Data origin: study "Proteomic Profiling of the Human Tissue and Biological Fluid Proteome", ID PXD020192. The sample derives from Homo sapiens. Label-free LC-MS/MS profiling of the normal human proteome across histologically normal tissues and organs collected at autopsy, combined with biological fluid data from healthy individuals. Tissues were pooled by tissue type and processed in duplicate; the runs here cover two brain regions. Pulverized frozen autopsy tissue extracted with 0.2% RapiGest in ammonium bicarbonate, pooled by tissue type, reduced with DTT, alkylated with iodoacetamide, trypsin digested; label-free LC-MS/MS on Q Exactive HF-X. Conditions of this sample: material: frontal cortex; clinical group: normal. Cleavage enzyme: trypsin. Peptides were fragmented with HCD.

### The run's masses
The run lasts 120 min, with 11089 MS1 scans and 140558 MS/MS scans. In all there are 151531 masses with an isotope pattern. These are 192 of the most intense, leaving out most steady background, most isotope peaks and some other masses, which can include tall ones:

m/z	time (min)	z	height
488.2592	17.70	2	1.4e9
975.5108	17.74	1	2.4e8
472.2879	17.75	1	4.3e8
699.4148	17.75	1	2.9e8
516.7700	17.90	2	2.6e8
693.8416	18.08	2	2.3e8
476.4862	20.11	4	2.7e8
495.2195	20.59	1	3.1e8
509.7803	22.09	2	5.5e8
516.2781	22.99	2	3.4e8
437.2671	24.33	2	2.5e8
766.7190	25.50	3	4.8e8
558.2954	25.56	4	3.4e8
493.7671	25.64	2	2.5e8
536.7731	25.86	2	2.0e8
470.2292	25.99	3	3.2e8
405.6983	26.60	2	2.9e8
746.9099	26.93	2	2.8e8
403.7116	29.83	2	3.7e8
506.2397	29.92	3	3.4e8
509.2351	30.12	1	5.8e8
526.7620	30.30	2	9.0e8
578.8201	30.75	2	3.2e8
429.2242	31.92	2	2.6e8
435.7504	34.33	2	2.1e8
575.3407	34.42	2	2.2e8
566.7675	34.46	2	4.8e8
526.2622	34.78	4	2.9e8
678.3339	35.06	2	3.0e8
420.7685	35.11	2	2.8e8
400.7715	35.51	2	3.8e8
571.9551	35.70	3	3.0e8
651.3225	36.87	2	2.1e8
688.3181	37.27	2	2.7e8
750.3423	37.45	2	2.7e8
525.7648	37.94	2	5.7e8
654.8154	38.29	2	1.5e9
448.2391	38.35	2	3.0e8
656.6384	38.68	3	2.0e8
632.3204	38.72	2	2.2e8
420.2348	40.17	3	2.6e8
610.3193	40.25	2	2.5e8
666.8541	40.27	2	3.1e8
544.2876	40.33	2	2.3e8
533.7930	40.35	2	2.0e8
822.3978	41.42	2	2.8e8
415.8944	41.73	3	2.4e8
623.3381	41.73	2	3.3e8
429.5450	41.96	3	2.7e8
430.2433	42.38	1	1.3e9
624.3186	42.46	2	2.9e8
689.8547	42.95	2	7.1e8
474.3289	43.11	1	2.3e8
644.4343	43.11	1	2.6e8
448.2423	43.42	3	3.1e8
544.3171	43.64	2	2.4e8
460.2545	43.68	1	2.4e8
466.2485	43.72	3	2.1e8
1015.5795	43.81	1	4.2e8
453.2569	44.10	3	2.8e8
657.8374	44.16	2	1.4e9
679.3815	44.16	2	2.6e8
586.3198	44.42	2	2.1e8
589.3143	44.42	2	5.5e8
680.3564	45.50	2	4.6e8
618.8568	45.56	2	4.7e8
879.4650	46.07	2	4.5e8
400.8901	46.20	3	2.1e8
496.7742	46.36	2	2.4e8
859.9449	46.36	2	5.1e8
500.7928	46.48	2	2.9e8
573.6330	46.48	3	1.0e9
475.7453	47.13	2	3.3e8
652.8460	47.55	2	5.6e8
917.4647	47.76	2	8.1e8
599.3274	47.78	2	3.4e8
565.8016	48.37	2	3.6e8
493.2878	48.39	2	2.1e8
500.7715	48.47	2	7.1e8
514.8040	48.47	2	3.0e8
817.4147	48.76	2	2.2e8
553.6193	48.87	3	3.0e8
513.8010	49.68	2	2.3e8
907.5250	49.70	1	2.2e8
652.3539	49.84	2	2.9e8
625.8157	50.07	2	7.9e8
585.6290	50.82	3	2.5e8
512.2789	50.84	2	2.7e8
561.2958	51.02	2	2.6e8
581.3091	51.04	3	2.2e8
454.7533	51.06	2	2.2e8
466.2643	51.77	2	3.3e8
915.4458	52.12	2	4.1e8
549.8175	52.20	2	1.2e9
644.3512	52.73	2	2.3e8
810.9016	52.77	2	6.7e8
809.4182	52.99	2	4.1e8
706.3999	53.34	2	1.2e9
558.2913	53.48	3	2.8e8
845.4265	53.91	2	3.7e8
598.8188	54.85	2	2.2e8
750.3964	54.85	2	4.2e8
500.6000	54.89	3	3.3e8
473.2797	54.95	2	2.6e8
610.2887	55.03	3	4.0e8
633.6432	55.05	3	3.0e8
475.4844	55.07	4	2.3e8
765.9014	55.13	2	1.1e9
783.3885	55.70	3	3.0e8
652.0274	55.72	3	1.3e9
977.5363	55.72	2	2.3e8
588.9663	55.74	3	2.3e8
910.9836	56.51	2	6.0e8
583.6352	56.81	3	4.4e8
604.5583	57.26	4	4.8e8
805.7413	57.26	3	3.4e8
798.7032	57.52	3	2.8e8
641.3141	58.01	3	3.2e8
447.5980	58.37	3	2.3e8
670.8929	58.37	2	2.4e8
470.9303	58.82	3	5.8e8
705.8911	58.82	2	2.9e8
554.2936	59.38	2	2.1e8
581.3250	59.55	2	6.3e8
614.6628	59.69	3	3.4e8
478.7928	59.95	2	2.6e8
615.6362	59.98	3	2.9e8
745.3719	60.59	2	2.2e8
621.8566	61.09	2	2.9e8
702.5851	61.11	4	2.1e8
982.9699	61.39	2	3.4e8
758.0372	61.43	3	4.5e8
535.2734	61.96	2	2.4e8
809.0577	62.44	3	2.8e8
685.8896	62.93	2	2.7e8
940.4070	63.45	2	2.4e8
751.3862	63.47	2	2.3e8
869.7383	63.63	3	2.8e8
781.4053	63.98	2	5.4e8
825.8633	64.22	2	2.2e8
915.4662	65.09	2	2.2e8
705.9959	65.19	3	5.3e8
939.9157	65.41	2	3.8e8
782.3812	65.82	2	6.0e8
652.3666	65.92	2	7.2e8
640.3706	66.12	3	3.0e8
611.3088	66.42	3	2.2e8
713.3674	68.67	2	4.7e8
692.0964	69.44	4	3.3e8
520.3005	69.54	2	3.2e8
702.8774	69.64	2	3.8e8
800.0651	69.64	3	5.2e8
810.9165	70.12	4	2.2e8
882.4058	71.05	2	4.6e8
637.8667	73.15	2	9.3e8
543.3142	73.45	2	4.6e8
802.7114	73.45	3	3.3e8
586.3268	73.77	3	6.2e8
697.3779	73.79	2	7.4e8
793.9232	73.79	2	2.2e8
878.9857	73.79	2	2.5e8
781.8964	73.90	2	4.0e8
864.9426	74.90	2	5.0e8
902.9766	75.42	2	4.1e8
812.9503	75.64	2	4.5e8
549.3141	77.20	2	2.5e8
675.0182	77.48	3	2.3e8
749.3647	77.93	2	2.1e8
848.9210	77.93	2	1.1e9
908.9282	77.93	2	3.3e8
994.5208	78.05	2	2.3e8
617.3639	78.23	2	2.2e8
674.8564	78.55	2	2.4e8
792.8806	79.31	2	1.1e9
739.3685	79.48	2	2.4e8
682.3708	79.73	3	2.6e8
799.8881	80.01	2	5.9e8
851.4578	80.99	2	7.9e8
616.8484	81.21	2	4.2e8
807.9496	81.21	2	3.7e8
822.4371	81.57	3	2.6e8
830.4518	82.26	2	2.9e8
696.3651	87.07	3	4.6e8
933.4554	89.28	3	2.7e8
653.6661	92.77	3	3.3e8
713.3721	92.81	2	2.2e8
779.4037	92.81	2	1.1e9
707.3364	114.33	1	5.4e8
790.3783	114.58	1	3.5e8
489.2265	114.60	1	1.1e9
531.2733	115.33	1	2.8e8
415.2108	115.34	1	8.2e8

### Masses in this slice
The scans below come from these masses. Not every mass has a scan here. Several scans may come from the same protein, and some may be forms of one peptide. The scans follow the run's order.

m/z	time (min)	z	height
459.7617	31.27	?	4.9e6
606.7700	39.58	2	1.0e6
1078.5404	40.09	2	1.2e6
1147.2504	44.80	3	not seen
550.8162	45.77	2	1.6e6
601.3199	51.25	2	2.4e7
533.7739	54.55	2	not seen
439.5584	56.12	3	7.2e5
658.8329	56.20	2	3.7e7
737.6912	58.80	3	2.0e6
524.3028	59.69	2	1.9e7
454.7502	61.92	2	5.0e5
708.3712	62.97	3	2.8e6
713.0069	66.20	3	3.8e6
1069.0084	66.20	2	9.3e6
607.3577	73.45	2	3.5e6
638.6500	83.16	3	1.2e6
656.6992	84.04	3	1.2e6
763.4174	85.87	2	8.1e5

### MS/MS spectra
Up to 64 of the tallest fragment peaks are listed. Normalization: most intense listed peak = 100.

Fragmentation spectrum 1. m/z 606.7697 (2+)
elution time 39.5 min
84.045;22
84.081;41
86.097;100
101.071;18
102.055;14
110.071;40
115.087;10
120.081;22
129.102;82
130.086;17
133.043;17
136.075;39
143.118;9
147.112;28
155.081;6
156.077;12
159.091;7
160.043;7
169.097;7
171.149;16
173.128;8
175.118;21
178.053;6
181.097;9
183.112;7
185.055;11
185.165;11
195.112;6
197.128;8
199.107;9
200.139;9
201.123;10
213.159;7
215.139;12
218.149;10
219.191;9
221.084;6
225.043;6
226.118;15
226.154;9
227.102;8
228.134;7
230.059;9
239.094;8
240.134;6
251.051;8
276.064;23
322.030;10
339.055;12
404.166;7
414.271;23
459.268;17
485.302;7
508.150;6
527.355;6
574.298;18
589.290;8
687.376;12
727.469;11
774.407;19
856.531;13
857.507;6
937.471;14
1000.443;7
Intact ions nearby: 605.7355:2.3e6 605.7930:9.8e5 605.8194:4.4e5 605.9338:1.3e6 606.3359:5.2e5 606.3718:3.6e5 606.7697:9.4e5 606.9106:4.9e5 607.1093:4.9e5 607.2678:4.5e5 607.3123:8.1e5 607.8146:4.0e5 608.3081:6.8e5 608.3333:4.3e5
Best match: C[Carbamidomethyl]DYSIDGINR (99%)
Protein: Talin-2 (TLN2, Q9Y4G6)
Interpreted peaks: 86.097 is imm. L/I, 133.043 is a1, 136.075 is imm. Y, 175.118 is y1, 276.064 is b2, 459.268 is y4, 508.150 is b4-H2O, 574.298 is y5, 687.376 is y6, 774.407 is y7, 937.471 is y8

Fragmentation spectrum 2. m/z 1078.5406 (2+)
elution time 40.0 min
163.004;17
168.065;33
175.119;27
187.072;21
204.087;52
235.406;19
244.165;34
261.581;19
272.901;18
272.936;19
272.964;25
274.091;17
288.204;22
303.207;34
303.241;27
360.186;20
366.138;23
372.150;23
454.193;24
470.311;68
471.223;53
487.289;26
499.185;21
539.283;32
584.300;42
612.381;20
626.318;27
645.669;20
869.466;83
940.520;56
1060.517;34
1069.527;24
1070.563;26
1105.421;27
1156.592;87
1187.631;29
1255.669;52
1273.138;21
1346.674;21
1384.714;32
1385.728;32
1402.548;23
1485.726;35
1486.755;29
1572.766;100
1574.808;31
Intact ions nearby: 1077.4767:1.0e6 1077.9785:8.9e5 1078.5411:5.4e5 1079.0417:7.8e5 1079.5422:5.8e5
Best match: VADGQISTEVSEAPVAN[Deamidated]DKPK (95%)
Protein: Sodium- and chloride-dependent GABA transporter 1 (SLC6A1, P30531)
Interpreted peaks: 187.072 is AD internal, 244.165 is y2, 372.150 is ADGQ internal, 454.193 is b5-NH3, 471.223 is b5, 487.289 is y4, 584.300 is b6, 626.318 is PVAN[Deamidated]DK internal, 869.466 is y8, 940.520 is y9, 1069.527 is parent-H2O²⁺, 1156.592 is y11, 1255.669 is y12, 1384.714 is y13, 1385.728 is y13 13C, 1485.726 is y14, 1572.766 is y15

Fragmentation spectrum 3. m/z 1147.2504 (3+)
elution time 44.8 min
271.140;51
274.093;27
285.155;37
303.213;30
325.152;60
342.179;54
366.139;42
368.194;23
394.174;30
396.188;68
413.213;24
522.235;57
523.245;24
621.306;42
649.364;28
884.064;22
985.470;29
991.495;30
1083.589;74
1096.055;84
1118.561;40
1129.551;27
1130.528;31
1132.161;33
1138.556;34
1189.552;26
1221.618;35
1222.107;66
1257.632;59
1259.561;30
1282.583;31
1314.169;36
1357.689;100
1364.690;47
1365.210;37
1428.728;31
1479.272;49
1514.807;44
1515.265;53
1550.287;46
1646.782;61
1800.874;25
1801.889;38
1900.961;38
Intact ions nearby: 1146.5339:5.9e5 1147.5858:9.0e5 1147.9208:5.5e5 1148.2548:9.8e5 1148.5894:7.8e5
Best match: QAAAAATQTIAASQNAAVSNKNPAAQQQLVQSC[Carbamidomethyl]K (90%)
Protein: Talin-2 (TLN2, Q9Y4G6)
Interpreted peaks: 271.140 is b3, 285.155 is AAAA internal, 325.152 is b4-NH3, 342.179 is b4, 368.194 is PAAQ internal, 394.174 is y3, 396.188 is b5-NH3, 413.213 is b5, 522.235 is y4, 621.306 is y5, 1118.561 is y9, 1221.618 is y23²⁺, 1357.689 is y12, 1514.807 is b31-H2O²⁺, 1515.265 is b31-NH3²⁺, 1800.874 is y16, 1801.889 is y16 13C

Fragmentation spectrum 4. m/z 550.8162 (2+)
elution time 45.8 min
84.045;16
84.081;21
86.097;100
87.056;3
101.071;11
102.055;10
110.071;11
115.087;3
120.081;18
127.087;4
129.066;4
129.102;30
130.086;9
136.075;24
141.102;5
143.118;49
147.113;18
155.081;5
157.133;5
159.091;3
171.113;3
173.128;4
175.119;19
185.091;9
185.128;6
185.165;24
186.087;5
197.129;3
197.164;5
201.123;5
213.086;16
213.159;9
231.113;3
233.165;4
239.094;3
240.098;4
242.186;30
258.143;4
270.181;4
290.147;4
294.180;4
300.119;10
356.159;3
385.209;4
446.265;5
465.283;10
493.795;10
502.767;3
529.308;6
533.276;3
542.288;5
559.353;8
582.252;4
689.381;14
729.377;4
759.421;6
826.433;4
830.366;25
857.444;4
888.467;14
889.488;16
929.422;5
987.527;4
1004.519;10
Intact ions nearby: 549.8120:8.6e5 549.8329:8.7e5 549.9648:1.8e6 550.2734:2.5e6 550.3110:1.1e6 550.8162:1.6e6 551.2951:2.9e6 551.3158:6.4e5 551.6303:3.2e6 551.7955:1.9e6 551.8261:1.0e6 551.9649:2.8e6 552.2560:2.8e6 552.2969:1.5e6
Best match: IVEEALEAVK (99%)
Protein: Catenin alpha-2 (CTNNA2, P26232)
Interpreted peaks: 84.045 is imm. E-H2O, 84.081 is imm. K-NH3, 86.097 is imm. L/I, 102.055 is imm. E, 129.102 is y1-H2O, 130.086 is y1-NH3, 147.113 is y1, 185.165 is a2, 213.159 is b2, 385.209 is ALEA internal, 446.265 is y4, 542.288 is b5, 559.353 is y5, 759.421 is y7, 888.467 is y8, 987.527 is y9

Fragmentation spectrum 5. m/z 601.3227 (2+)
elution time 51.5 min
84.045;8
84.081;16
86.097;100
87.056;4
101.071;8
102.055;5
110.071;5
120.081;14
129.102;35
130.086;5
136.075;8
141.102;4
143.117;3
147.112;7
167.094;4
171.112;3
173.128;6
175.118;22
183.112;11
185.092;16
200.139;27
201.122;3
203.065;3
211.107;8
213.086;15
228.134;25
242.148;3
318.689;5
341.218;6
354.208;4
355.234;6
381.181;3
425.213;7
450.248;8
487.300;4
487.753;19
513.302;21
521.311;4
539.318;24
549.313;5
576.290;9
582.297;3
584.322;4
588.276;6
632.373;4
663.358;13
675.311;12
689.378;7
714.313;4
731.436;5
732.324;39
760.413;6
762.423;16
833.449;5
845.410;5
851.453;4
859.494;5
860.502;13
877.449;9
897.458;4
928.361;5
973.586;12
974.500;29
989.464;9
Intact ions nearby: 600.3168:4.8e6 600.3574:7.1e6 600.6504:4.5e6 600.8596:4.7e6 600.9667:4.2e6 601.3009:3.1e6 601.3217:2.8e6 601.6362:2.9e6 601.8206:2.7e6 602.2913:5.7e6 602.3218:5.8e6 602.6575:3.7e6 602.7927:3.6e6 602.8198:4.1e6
Best match: LNPDVNVFQR (99%)
Protein: V-type proton ATPase 116 kDa subunit a 1 (ATP6V0A1, Q93050)
Interpreted peaks: 84.045 is imm. Q-NH3, 86.097 is imm. L/I, 87.056 is imm. N, 101.071 is imm. Q, 120.081 is imm. F, 175.118 is y1, 185.092 is PD-CO internal, 200.139 is a2, 211.107 is b2-NH3, 213.086 is PD internal, 228.134 is b2, 450.248 is y3, 487.753 is y8²⁺, 549.313 is y4, 663.358 is y5, 762.423 is y6, 877.449 is y7, 974.500 is y8

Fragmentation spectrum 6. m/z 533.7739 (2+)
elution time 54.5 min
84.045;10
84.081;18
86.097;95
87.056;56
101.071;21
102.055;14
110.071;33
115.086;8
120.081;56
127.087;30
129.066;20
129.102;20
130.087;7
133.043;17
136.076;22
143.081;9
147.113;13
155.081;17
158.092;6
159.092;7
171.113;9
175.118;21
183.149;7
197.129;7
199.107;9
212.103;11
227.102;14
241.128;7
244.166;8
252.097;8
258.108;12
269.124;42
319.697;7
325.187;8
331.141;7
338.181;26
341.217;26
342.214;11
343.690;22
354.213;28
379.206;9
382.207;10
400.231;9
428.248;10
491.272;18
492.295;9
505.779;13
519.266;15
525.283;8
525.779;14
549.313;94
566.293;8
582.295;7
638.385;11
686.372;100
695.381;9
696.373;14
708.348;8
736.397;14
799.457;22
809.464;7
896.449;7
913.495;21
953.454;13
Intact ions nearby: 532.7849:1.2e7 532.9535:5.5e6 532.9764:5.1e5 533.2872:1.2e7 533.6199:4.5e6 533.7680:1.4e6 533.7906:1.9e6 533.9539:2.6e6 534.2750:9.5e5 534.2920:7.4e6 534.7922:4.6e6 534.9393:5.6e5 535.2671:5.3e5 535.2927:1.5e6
Best match: LGC[Carbamidomethyl]GLLDYR (99%)
Protein: Presequence protease, mitochondrial (PITRM1, Q5JRX3)
Interpreted peaks: 86.097 is imm. L/I, 133.043 is imm. C(cam), 136.076 is imm. Y, 158.092 is y1-NH3, 171.113 is b2, 175.118 is y1, 331.141 is b3, 338.181 is y2, 566.293 is y4, 736.397 is y6, 953.454 is y8

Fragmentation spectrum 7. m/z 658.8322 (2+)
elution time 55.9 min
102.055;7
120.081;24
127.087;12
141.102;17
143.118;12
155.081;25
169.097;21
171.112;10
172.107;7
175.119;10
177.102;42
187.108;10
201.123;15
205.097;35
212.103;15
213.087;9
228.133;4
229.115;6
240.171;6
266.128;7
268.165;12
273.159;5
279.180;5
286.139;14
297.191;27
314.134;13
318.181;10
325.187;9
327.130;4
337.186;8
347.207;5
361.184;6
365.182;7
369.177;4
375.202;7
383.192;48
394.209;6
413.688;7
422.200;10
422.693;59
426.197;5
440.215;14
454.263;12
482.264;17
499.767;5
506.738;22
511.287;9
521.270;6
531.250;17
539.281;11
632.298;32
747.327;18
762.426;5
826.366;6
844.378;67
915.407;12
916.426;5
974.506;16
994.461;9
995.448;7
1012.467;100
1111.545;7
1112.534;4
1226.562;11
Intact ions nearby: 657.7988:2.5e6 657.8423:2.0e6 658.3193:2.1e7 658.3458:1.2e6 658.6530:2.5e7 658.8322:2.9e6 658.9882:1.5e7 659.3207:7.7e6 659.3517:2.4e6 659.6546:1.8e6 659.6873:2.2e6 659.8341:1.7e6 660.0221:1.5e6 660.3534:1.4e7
Compared with scan 5, the neutral mass is about 115.02 Da heavier. Shared peaks include that scan's y1, y6 and y8.
Best match: DLNPDVNVFQR (90%)
Protein: V-type proton ATPase 116 kDa subunit a 1 (ATP6V0A1, Q93050)
Interpreted peaks: 120.081 is imm. F, 175.119 is y1, 201.123 is a2, 229.115 is b2, 422.200 is b4-H2O, 440.215 is b4, 762.426 is y6, 974.506 is y8

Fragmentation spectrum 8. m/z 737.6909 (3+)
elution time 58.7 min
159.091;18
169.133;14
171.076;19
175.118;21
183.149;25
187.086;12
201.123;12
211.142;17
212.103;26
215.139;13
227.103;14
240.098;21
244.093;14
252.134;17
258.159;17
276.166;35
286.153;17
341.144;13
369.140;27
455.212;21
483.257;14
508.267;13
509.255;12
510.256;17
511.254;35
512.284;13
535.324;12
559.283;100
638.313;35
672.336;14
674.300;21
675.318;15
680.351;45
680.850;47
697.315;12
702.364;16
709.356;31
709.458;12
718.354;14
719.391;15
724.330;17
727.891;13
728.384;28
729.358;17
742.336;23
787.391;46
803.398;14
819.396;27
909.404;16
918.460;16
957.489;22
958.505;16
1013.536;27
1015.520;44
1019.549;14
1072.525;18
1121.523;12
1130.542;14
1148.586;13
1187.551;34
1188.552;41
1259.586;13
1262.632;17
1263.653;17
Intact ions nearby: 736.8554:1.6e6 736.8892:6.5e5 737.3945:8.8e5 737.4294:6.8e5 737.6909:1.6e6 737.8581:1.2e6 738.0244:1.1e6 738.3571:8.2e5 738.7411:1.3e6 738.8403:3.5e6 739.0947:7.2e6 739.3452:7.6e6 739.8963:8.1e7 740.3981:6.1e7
Best match: [Carbamidomethyl]-QAEIENPLEDPVTGDYVHK (30%) / anything else (70%)
Protein: V-type proton ATPase 116 kDa subunit a 1 (ATP6V0A1, Q93050), if the peptide is right
Interpreted peaks: 240.098 is b2-NH3, 369.140 is b3-NH3, 508.267 is y9²⁺, 718.354 is y6, 724.330 is b6-H2O, 742.336 is b6, 819.396 is y7, 918.460 is y8, 1015.520 is y9, 1130.542 is y10, 1259.586 is y11

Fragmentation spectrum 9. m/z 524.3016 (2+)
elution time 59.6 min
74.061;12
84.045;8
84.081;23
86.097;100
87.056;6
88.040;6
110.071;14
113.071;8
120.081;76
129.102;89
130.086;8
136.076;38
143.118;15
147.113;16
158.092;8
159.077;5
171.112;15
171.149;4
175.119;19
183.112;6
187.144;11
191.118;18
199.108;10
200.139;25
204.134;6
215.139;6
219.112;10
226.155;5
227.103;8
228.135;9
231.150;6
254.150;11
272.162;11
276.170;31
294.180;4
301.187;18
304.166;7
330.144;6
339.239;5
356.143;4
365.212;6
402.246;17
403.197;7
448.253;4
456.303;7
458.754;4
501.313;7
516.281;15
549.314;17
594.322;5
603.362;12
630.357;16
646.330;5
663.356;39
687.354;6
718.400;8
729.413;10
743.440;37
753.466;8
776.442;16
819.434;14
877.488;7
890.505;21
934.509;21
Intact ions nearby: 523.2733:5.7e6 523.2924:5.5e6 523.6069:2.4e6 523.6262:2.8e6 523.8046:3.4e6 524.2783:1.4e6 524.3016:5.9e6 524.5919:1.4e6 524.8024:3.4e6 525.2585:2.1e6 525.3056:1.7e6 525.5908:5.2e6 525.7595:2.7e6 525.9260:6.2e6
Best match: LGTLNFGGIR (99%)
Protein: V-type proton ATPase 116 kDa subunit a 1 (ATP6V0A1, Q93050)
Interpreted peaks: 74.061 is imm. T, 86.097 is imm. L/I, 87.056 is imm. N, 120.081 is imm. F, 143.118 is a2, 158.092 is y1-NH3, 171.112 is b2, 175.119 is y1, 228.135 is GGI internal, 254.150 is b3-H2O, 272.162 is b3, 402.246 is y4, 458.754 is y9-H2O²⁺, 549.314 is y5, 646.330 is y6-NH3, 663.356 is y6, 776.442 is y7, 877.488 is y8, 934.509 is y9

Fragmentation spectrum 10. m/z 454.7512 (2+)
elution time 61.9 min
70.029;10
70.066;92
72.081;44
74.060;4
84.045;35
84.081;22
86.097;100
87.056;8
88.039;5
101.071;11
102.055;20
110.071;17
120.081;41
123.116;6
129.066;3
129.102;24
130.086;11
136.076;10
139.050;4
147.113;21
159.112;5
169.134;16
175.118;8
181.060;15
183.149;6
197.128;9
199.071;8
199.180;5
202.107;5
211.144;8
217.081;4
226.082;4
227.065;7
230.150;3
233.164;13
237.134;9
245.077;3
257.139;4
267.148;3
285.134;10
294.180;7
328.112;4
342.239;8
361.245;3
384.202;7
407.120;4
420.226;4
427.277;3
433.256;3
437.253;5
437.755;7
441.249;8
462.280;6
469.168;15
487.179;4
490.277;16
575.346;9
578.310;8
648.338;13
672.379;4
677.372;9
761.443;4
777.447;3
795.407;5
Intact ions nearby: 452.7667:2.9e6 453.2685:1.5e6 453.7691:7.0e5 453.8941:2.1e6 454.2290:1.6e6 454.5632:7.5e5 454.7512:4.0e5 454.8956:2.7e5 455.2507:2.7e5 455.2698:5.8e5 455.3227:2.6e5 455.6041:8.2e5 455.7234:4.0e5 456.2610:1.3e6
Best match: LFLDC[Carbamidomethyl]LK (95%)
Protein: Protein zer-1 homolog (ZER1, Q7Z7L7)
Interpreted peaks: 84.081 is imm. K-NH3, 86.097 is imm. L/I, 88.039 is imm. D, 120.081 is imm. F, 129.102 is y1-H2O, 130.086 is y1-NH3, 147.113 is y1, 233.164 is a2, 420.226 is y3, 648.338 is y5, 795.407 is y6

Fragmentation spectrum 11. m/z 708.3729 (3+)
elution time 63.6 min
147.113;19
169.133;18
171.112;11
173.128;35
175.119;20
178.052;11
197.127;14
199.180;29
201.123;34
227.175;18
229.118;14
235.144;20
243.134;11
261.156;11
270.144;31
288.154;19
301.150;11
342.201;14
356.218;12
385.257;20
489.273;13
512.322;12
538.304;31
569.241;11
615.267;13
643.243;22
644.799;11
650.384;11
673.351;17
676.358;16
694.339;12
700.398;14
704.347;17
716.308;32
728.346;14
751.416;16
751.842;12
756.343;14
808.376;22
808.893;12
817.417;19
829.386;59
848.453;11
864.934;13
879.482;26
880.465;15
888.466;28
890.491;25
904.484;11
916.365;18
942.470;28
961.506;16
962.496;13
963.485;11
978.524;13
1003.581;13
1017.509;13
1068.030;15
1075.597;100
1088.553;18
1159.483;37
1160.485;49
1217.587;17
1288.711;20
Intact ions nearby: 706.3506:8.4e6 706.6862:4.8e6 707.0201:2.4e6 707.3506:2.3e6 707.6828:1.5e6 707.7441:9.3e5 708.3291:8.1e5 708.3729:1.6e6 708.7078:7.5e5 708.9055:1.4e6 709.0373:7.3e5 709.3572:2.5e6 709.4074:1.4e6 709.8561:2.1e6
Best match: DAAPALGPLSSSPLATPSPSGTK selected as M+1 (55%) / anything else (45%)
Protein: Proline-rich protein 36 (PRR36, Q9H6K5), if the peptide is right
Interpreted peaks: 147.113 is y1, 288.154 is y3-NH3, 489.273 is y5, 673.351 is y7, 962.496 is b11-H2O

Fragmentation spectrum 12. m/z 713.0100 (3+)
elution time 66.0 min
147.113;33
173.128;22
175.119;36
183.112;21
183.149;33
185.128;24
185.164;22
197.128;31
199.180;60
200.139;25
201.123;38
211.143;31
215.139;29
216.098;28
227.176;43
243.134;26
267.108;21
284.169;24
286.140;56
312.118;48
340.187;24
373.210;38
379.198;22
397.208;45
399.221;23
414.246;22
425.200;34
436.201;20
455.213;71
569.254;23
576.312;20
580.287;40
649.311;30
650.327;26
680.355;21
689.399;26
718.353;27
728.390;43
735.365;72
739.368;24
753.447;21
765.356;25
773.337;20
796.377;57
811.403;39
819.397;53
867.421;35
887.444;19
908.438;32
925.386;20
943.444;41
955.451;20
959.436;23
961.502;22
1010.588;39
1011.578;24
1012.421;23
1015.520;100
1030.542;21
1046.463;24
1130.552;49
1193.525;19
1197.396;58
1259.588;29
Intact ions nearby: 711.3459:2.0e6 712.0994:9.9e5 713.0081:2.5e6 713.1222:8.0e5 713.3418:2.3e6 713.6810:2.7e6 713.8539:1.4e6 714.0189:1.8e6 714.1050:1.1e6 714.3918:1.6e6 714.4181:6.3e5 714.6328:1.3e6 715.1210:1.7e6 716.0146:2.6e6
Best match: [Gln->pyro-Glu]-QAEIENPLEDPVTGDYVHK (99%)
Protein: V-type proton ATPase 116 kDa subunit a 1 (ATP6V0A1, Q93050)
Interpreted peaks: 147.113 is y1, 284.169 is y2, 312.118 is b3, 340.187 is PLE internal, 397.208 is a4, 425.200 is b4, 455.213 is PLED internal, 718.353 is y6, 735.365 is y13²⁺, 819.397 is y7, 1015.520 is y9, 1130.552 is y10, 1259.588 is y11

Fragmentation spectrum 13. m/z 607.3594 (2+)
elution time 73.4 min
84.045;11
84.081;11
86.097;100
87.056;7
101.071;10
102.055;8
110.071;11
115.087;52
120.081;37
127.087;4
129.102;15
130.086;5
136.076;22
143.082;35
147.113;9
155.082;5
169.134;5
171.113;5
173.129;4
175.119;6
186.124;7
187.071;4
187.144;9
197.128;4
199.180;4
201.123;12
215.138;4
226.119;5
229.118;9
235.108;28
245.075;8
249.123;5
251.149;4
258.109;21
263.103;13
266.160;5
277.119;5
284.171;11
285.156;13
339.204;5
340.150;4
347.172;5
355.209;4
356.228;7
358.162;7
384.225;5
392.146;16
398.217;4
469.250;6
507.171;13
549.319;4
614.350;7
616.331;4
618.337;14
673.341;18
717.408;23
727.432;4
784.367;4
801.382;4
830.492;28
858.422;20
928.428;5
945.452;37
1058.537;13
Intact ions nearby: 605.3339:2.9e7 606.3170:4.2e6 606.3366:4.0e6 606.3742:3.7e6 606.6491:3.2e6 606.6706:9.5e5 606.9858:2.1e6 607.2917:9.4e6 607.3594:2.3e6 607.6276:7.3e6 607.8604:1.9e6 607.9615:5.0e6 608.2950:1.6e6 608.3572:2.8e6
Best match: LGNVLVC[Carbamidomethyl]VLAR (85%) / anything else (15%)
Protein: Hemoglobin subunit delta (HBD, P02042) (or a close relative)
Interpreted peaks: 86.097 is imm. L/I, 87.056 is imm. N, 171.113 is b2, 175.119 is y1, 285.156 is b3, 356.228 is a4, 384.225 is b4, 618.337 is y5, 717.408 is y6, 830.492 is y7

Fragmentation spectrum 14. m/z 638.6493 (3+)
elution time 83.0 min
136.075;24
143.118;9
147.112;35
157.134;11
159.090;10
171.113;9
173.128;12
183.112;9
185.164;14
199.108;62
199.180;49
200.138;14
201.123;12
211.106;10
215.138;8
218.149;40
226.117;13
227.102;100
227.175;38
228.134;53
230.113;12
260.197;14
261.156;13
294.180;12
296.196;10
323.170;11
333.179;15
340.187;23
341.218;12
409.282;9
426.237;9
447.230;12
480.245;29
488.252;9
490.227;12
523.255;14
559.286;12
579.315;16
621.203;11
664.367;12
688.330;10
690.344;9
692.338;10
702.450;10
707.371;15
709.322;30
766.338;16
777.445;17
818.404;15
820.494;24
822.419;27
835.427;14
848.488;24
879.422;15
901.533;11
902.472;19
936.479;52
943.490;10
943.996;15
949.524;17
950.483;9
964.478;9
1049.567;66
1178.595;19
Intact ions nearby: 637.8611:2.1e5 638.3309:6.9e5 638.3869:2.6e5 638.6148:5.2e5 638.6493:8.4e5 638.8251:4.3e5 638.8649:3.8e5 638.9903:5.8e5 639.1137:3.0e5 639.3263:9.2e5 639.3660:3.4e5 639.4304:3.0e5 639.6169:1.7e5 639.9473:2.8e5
Best match: [Carbamidomethyl]-GHTGIGELAAALNEFDNK (20%) / GH[Carbamidomethyl]TGIGELAAALNEFDNK (10%) / anything else (70%)
These differ only in where the modification sits.
Protein: Catenin alpha-2 (CTNNA2, P26232), if the peptide is right
Interpreted peaks (first sequence): 147.112 is y1, 261.156 is y2, 447.230 is b9²⁺, 523.255 is b5, 709.322 is b7, 766.338 is y6, 818.404 is b16-H2O²⁺, 822.419 is b8, 879.422 is y7, 964.478 is b10

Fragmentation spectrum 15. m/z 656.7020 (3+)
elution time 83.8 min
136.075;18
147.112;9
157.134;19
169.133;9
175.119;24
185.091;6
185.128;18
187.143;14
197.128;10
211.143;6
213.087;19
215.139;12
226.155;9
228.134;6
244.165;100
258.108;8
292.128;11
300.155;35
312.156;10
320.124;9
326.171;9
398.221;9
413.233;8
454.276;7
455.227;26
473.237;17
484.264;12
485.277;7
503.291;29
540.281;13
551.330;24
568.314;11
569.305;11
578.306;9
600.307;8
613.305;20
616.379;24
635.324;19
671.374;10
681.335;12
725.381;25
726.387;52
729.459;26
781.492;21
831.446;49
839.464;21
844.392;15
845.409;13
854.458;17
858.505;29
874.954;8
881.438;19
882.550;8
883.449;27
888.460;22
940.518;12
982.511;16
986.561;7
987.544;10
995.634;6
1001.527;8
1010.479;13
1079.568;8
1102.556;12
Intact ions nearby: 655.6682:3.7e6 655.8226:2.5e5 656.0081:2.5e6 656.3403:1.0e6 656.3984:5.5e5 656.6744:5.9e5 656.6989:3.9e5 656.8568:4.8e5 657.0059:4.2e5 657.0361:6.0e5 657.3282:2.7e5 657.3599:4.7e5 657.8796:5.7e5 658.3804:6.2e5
Best match: NSLKDLPDVQELITQVR (90%)
Protein: Signal recognition particle subunit SRP68 (SRP68, Q9UHB9)
Interpreted peaks: 175.119 is y1, 485.277 is y4-H2O, 503.291 is y4, 540.281 is b5-H2O, 616.379 is y5, 671.374 is b6, 729.459 is y6, 858.505 is y7, 883.449 is b8, 982.511 is b9, 986.561 is y8

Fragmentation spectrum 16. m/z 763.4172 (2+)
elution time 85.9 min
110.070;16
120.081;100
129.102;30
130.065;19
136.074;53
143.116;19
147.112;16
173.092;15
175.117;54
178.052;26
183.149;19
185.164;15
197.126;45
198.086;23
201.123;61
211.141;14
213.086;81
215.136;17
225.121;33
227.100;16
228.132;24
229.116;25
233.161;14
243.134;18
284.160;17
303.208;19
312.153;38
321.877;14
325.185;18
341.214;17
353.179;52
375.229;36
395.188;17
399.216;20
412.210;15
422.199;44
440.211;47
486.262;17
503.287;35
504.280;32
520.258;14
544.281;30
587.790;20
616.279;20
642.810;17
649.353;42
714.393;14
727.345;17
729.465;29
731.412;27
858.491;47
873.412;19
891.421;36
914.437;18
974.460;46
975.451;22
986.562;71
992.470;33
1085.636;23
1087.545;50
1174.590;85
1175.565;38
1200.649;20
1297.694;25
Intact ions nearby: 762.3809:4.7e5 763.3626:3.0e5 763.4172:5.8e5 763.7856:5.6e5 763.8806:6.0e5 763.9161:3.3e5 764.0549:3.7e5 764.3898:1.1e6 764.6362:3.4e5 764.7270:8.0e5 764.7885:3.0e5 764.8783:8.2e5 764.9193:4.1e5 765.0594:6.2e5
Relative to scan 15, this peptide measures about 442.26 Da lighter. The peaks in common include that scan's y1, y4, y6, y7 and y8. Moved by the same mass: scan 15's b6 to 229.116 (b2 here).
Best match: DLPDVQELITQVR (99%)
Protein: Signal recognition particle subunit SRP68 (SRP68, Q9UHB9)
Interpreted peaks: 175.117 is y1, 201.123 is a2, 229.116 is b2, 312.153 is PDV internal, 440.211 is PDVQ internal, 486.262 is y4-NH3, 503.287 is y4, 649.353 is y11²⁺, 729.465 is y6, 858.491 is y7, 986.562 is y8, 1085.636 is y9, 1200.649 is y10, 1297.694 is y11

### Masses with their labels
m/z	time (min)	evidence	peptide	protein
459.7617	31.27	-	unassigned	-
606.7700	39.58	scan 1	C[Carbamidomethyl]DYSIDGINR	TLN2
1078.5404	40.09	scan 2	VADGQISTEVSEAPVAN[Deamidated]DKPK	SLC6A1
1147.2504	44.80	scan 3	QAAAAATQTIAASQNAAVSNKNPAAQQQLVQSC[Carbamidomethyl]K	TLN2
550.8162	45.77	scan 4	IVEEALEAVK	CTNNA2
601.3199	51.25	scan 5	LNPDVNVFQR	ATP6V0A1
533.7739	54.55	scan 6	LGC[Carbamidomethyl]GLLDYR	PITRM1
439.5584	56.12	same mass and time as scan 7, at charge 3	DLNPDVNVFQR	ATP6V0A1
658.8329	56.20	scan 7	DLNPDVNVFQR	ATP6V0A1
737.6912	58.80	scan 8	[Carbamidomethyl]-QAEIENPLEDPVTGDYVHK (only a guess)	ATP6V0A1, if the peptide is right
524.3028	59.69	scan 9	LGTLNFGGIR	ATP6V0A1
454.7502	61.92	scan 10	LFLDC[Carbamidomethyl]LK	ZER1
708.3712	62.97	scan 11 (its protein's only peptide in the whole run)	DAAPALGPLSSSPLATPSPSGTK selected as M+1 (uncertain)	PRR36, if the peptide is right (rests on one peptide)
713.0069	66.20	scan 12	[Gln->pyro-Glu]-QAEIENPLEDPVTGDYVHK	ATP6V0A1
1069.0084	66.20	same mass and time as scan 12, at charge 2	[Gln->pyro-Glu]-QAEIENPLEDPVTGDYVHK	ATP6V0A1
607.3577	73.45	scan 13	LGNVLVC[Carbamidomethyl]VLAR	HBD (or a close relative)
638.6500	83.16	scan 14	[Carbamidomethyl]-GHTGIGELAAALNEFDNK (only a guess)	CTNNA2, if the peptide is right
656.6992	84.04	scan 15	NSLKDLPDVQELITQVR	SRP68
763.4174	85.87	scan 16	DLPDVQELITQVR	SRP68

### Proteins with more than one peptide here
- Scans 1 and 3: 2 peptides of Talin-2 (TLN2, Q9Y4G6). These scans cover residues 926-959 and 1663-1672 of its 2542 residues.
- Scans 5, 7, 9 and 12: 4 peptides of V-type proton ATPase 116 kDa subunit a 1 (ATP6V0A1, Q93050). These scans cover residues 39-49, 199-217 and 668-677 of its 837 residues. Scan 8 may belong here too.
- Scans 15 and 16: 2 peptides of Signal recognition particle subunit SRP68 (SRP68, Q9UHB9). These scans cover residues 505-521 of its 627 residues.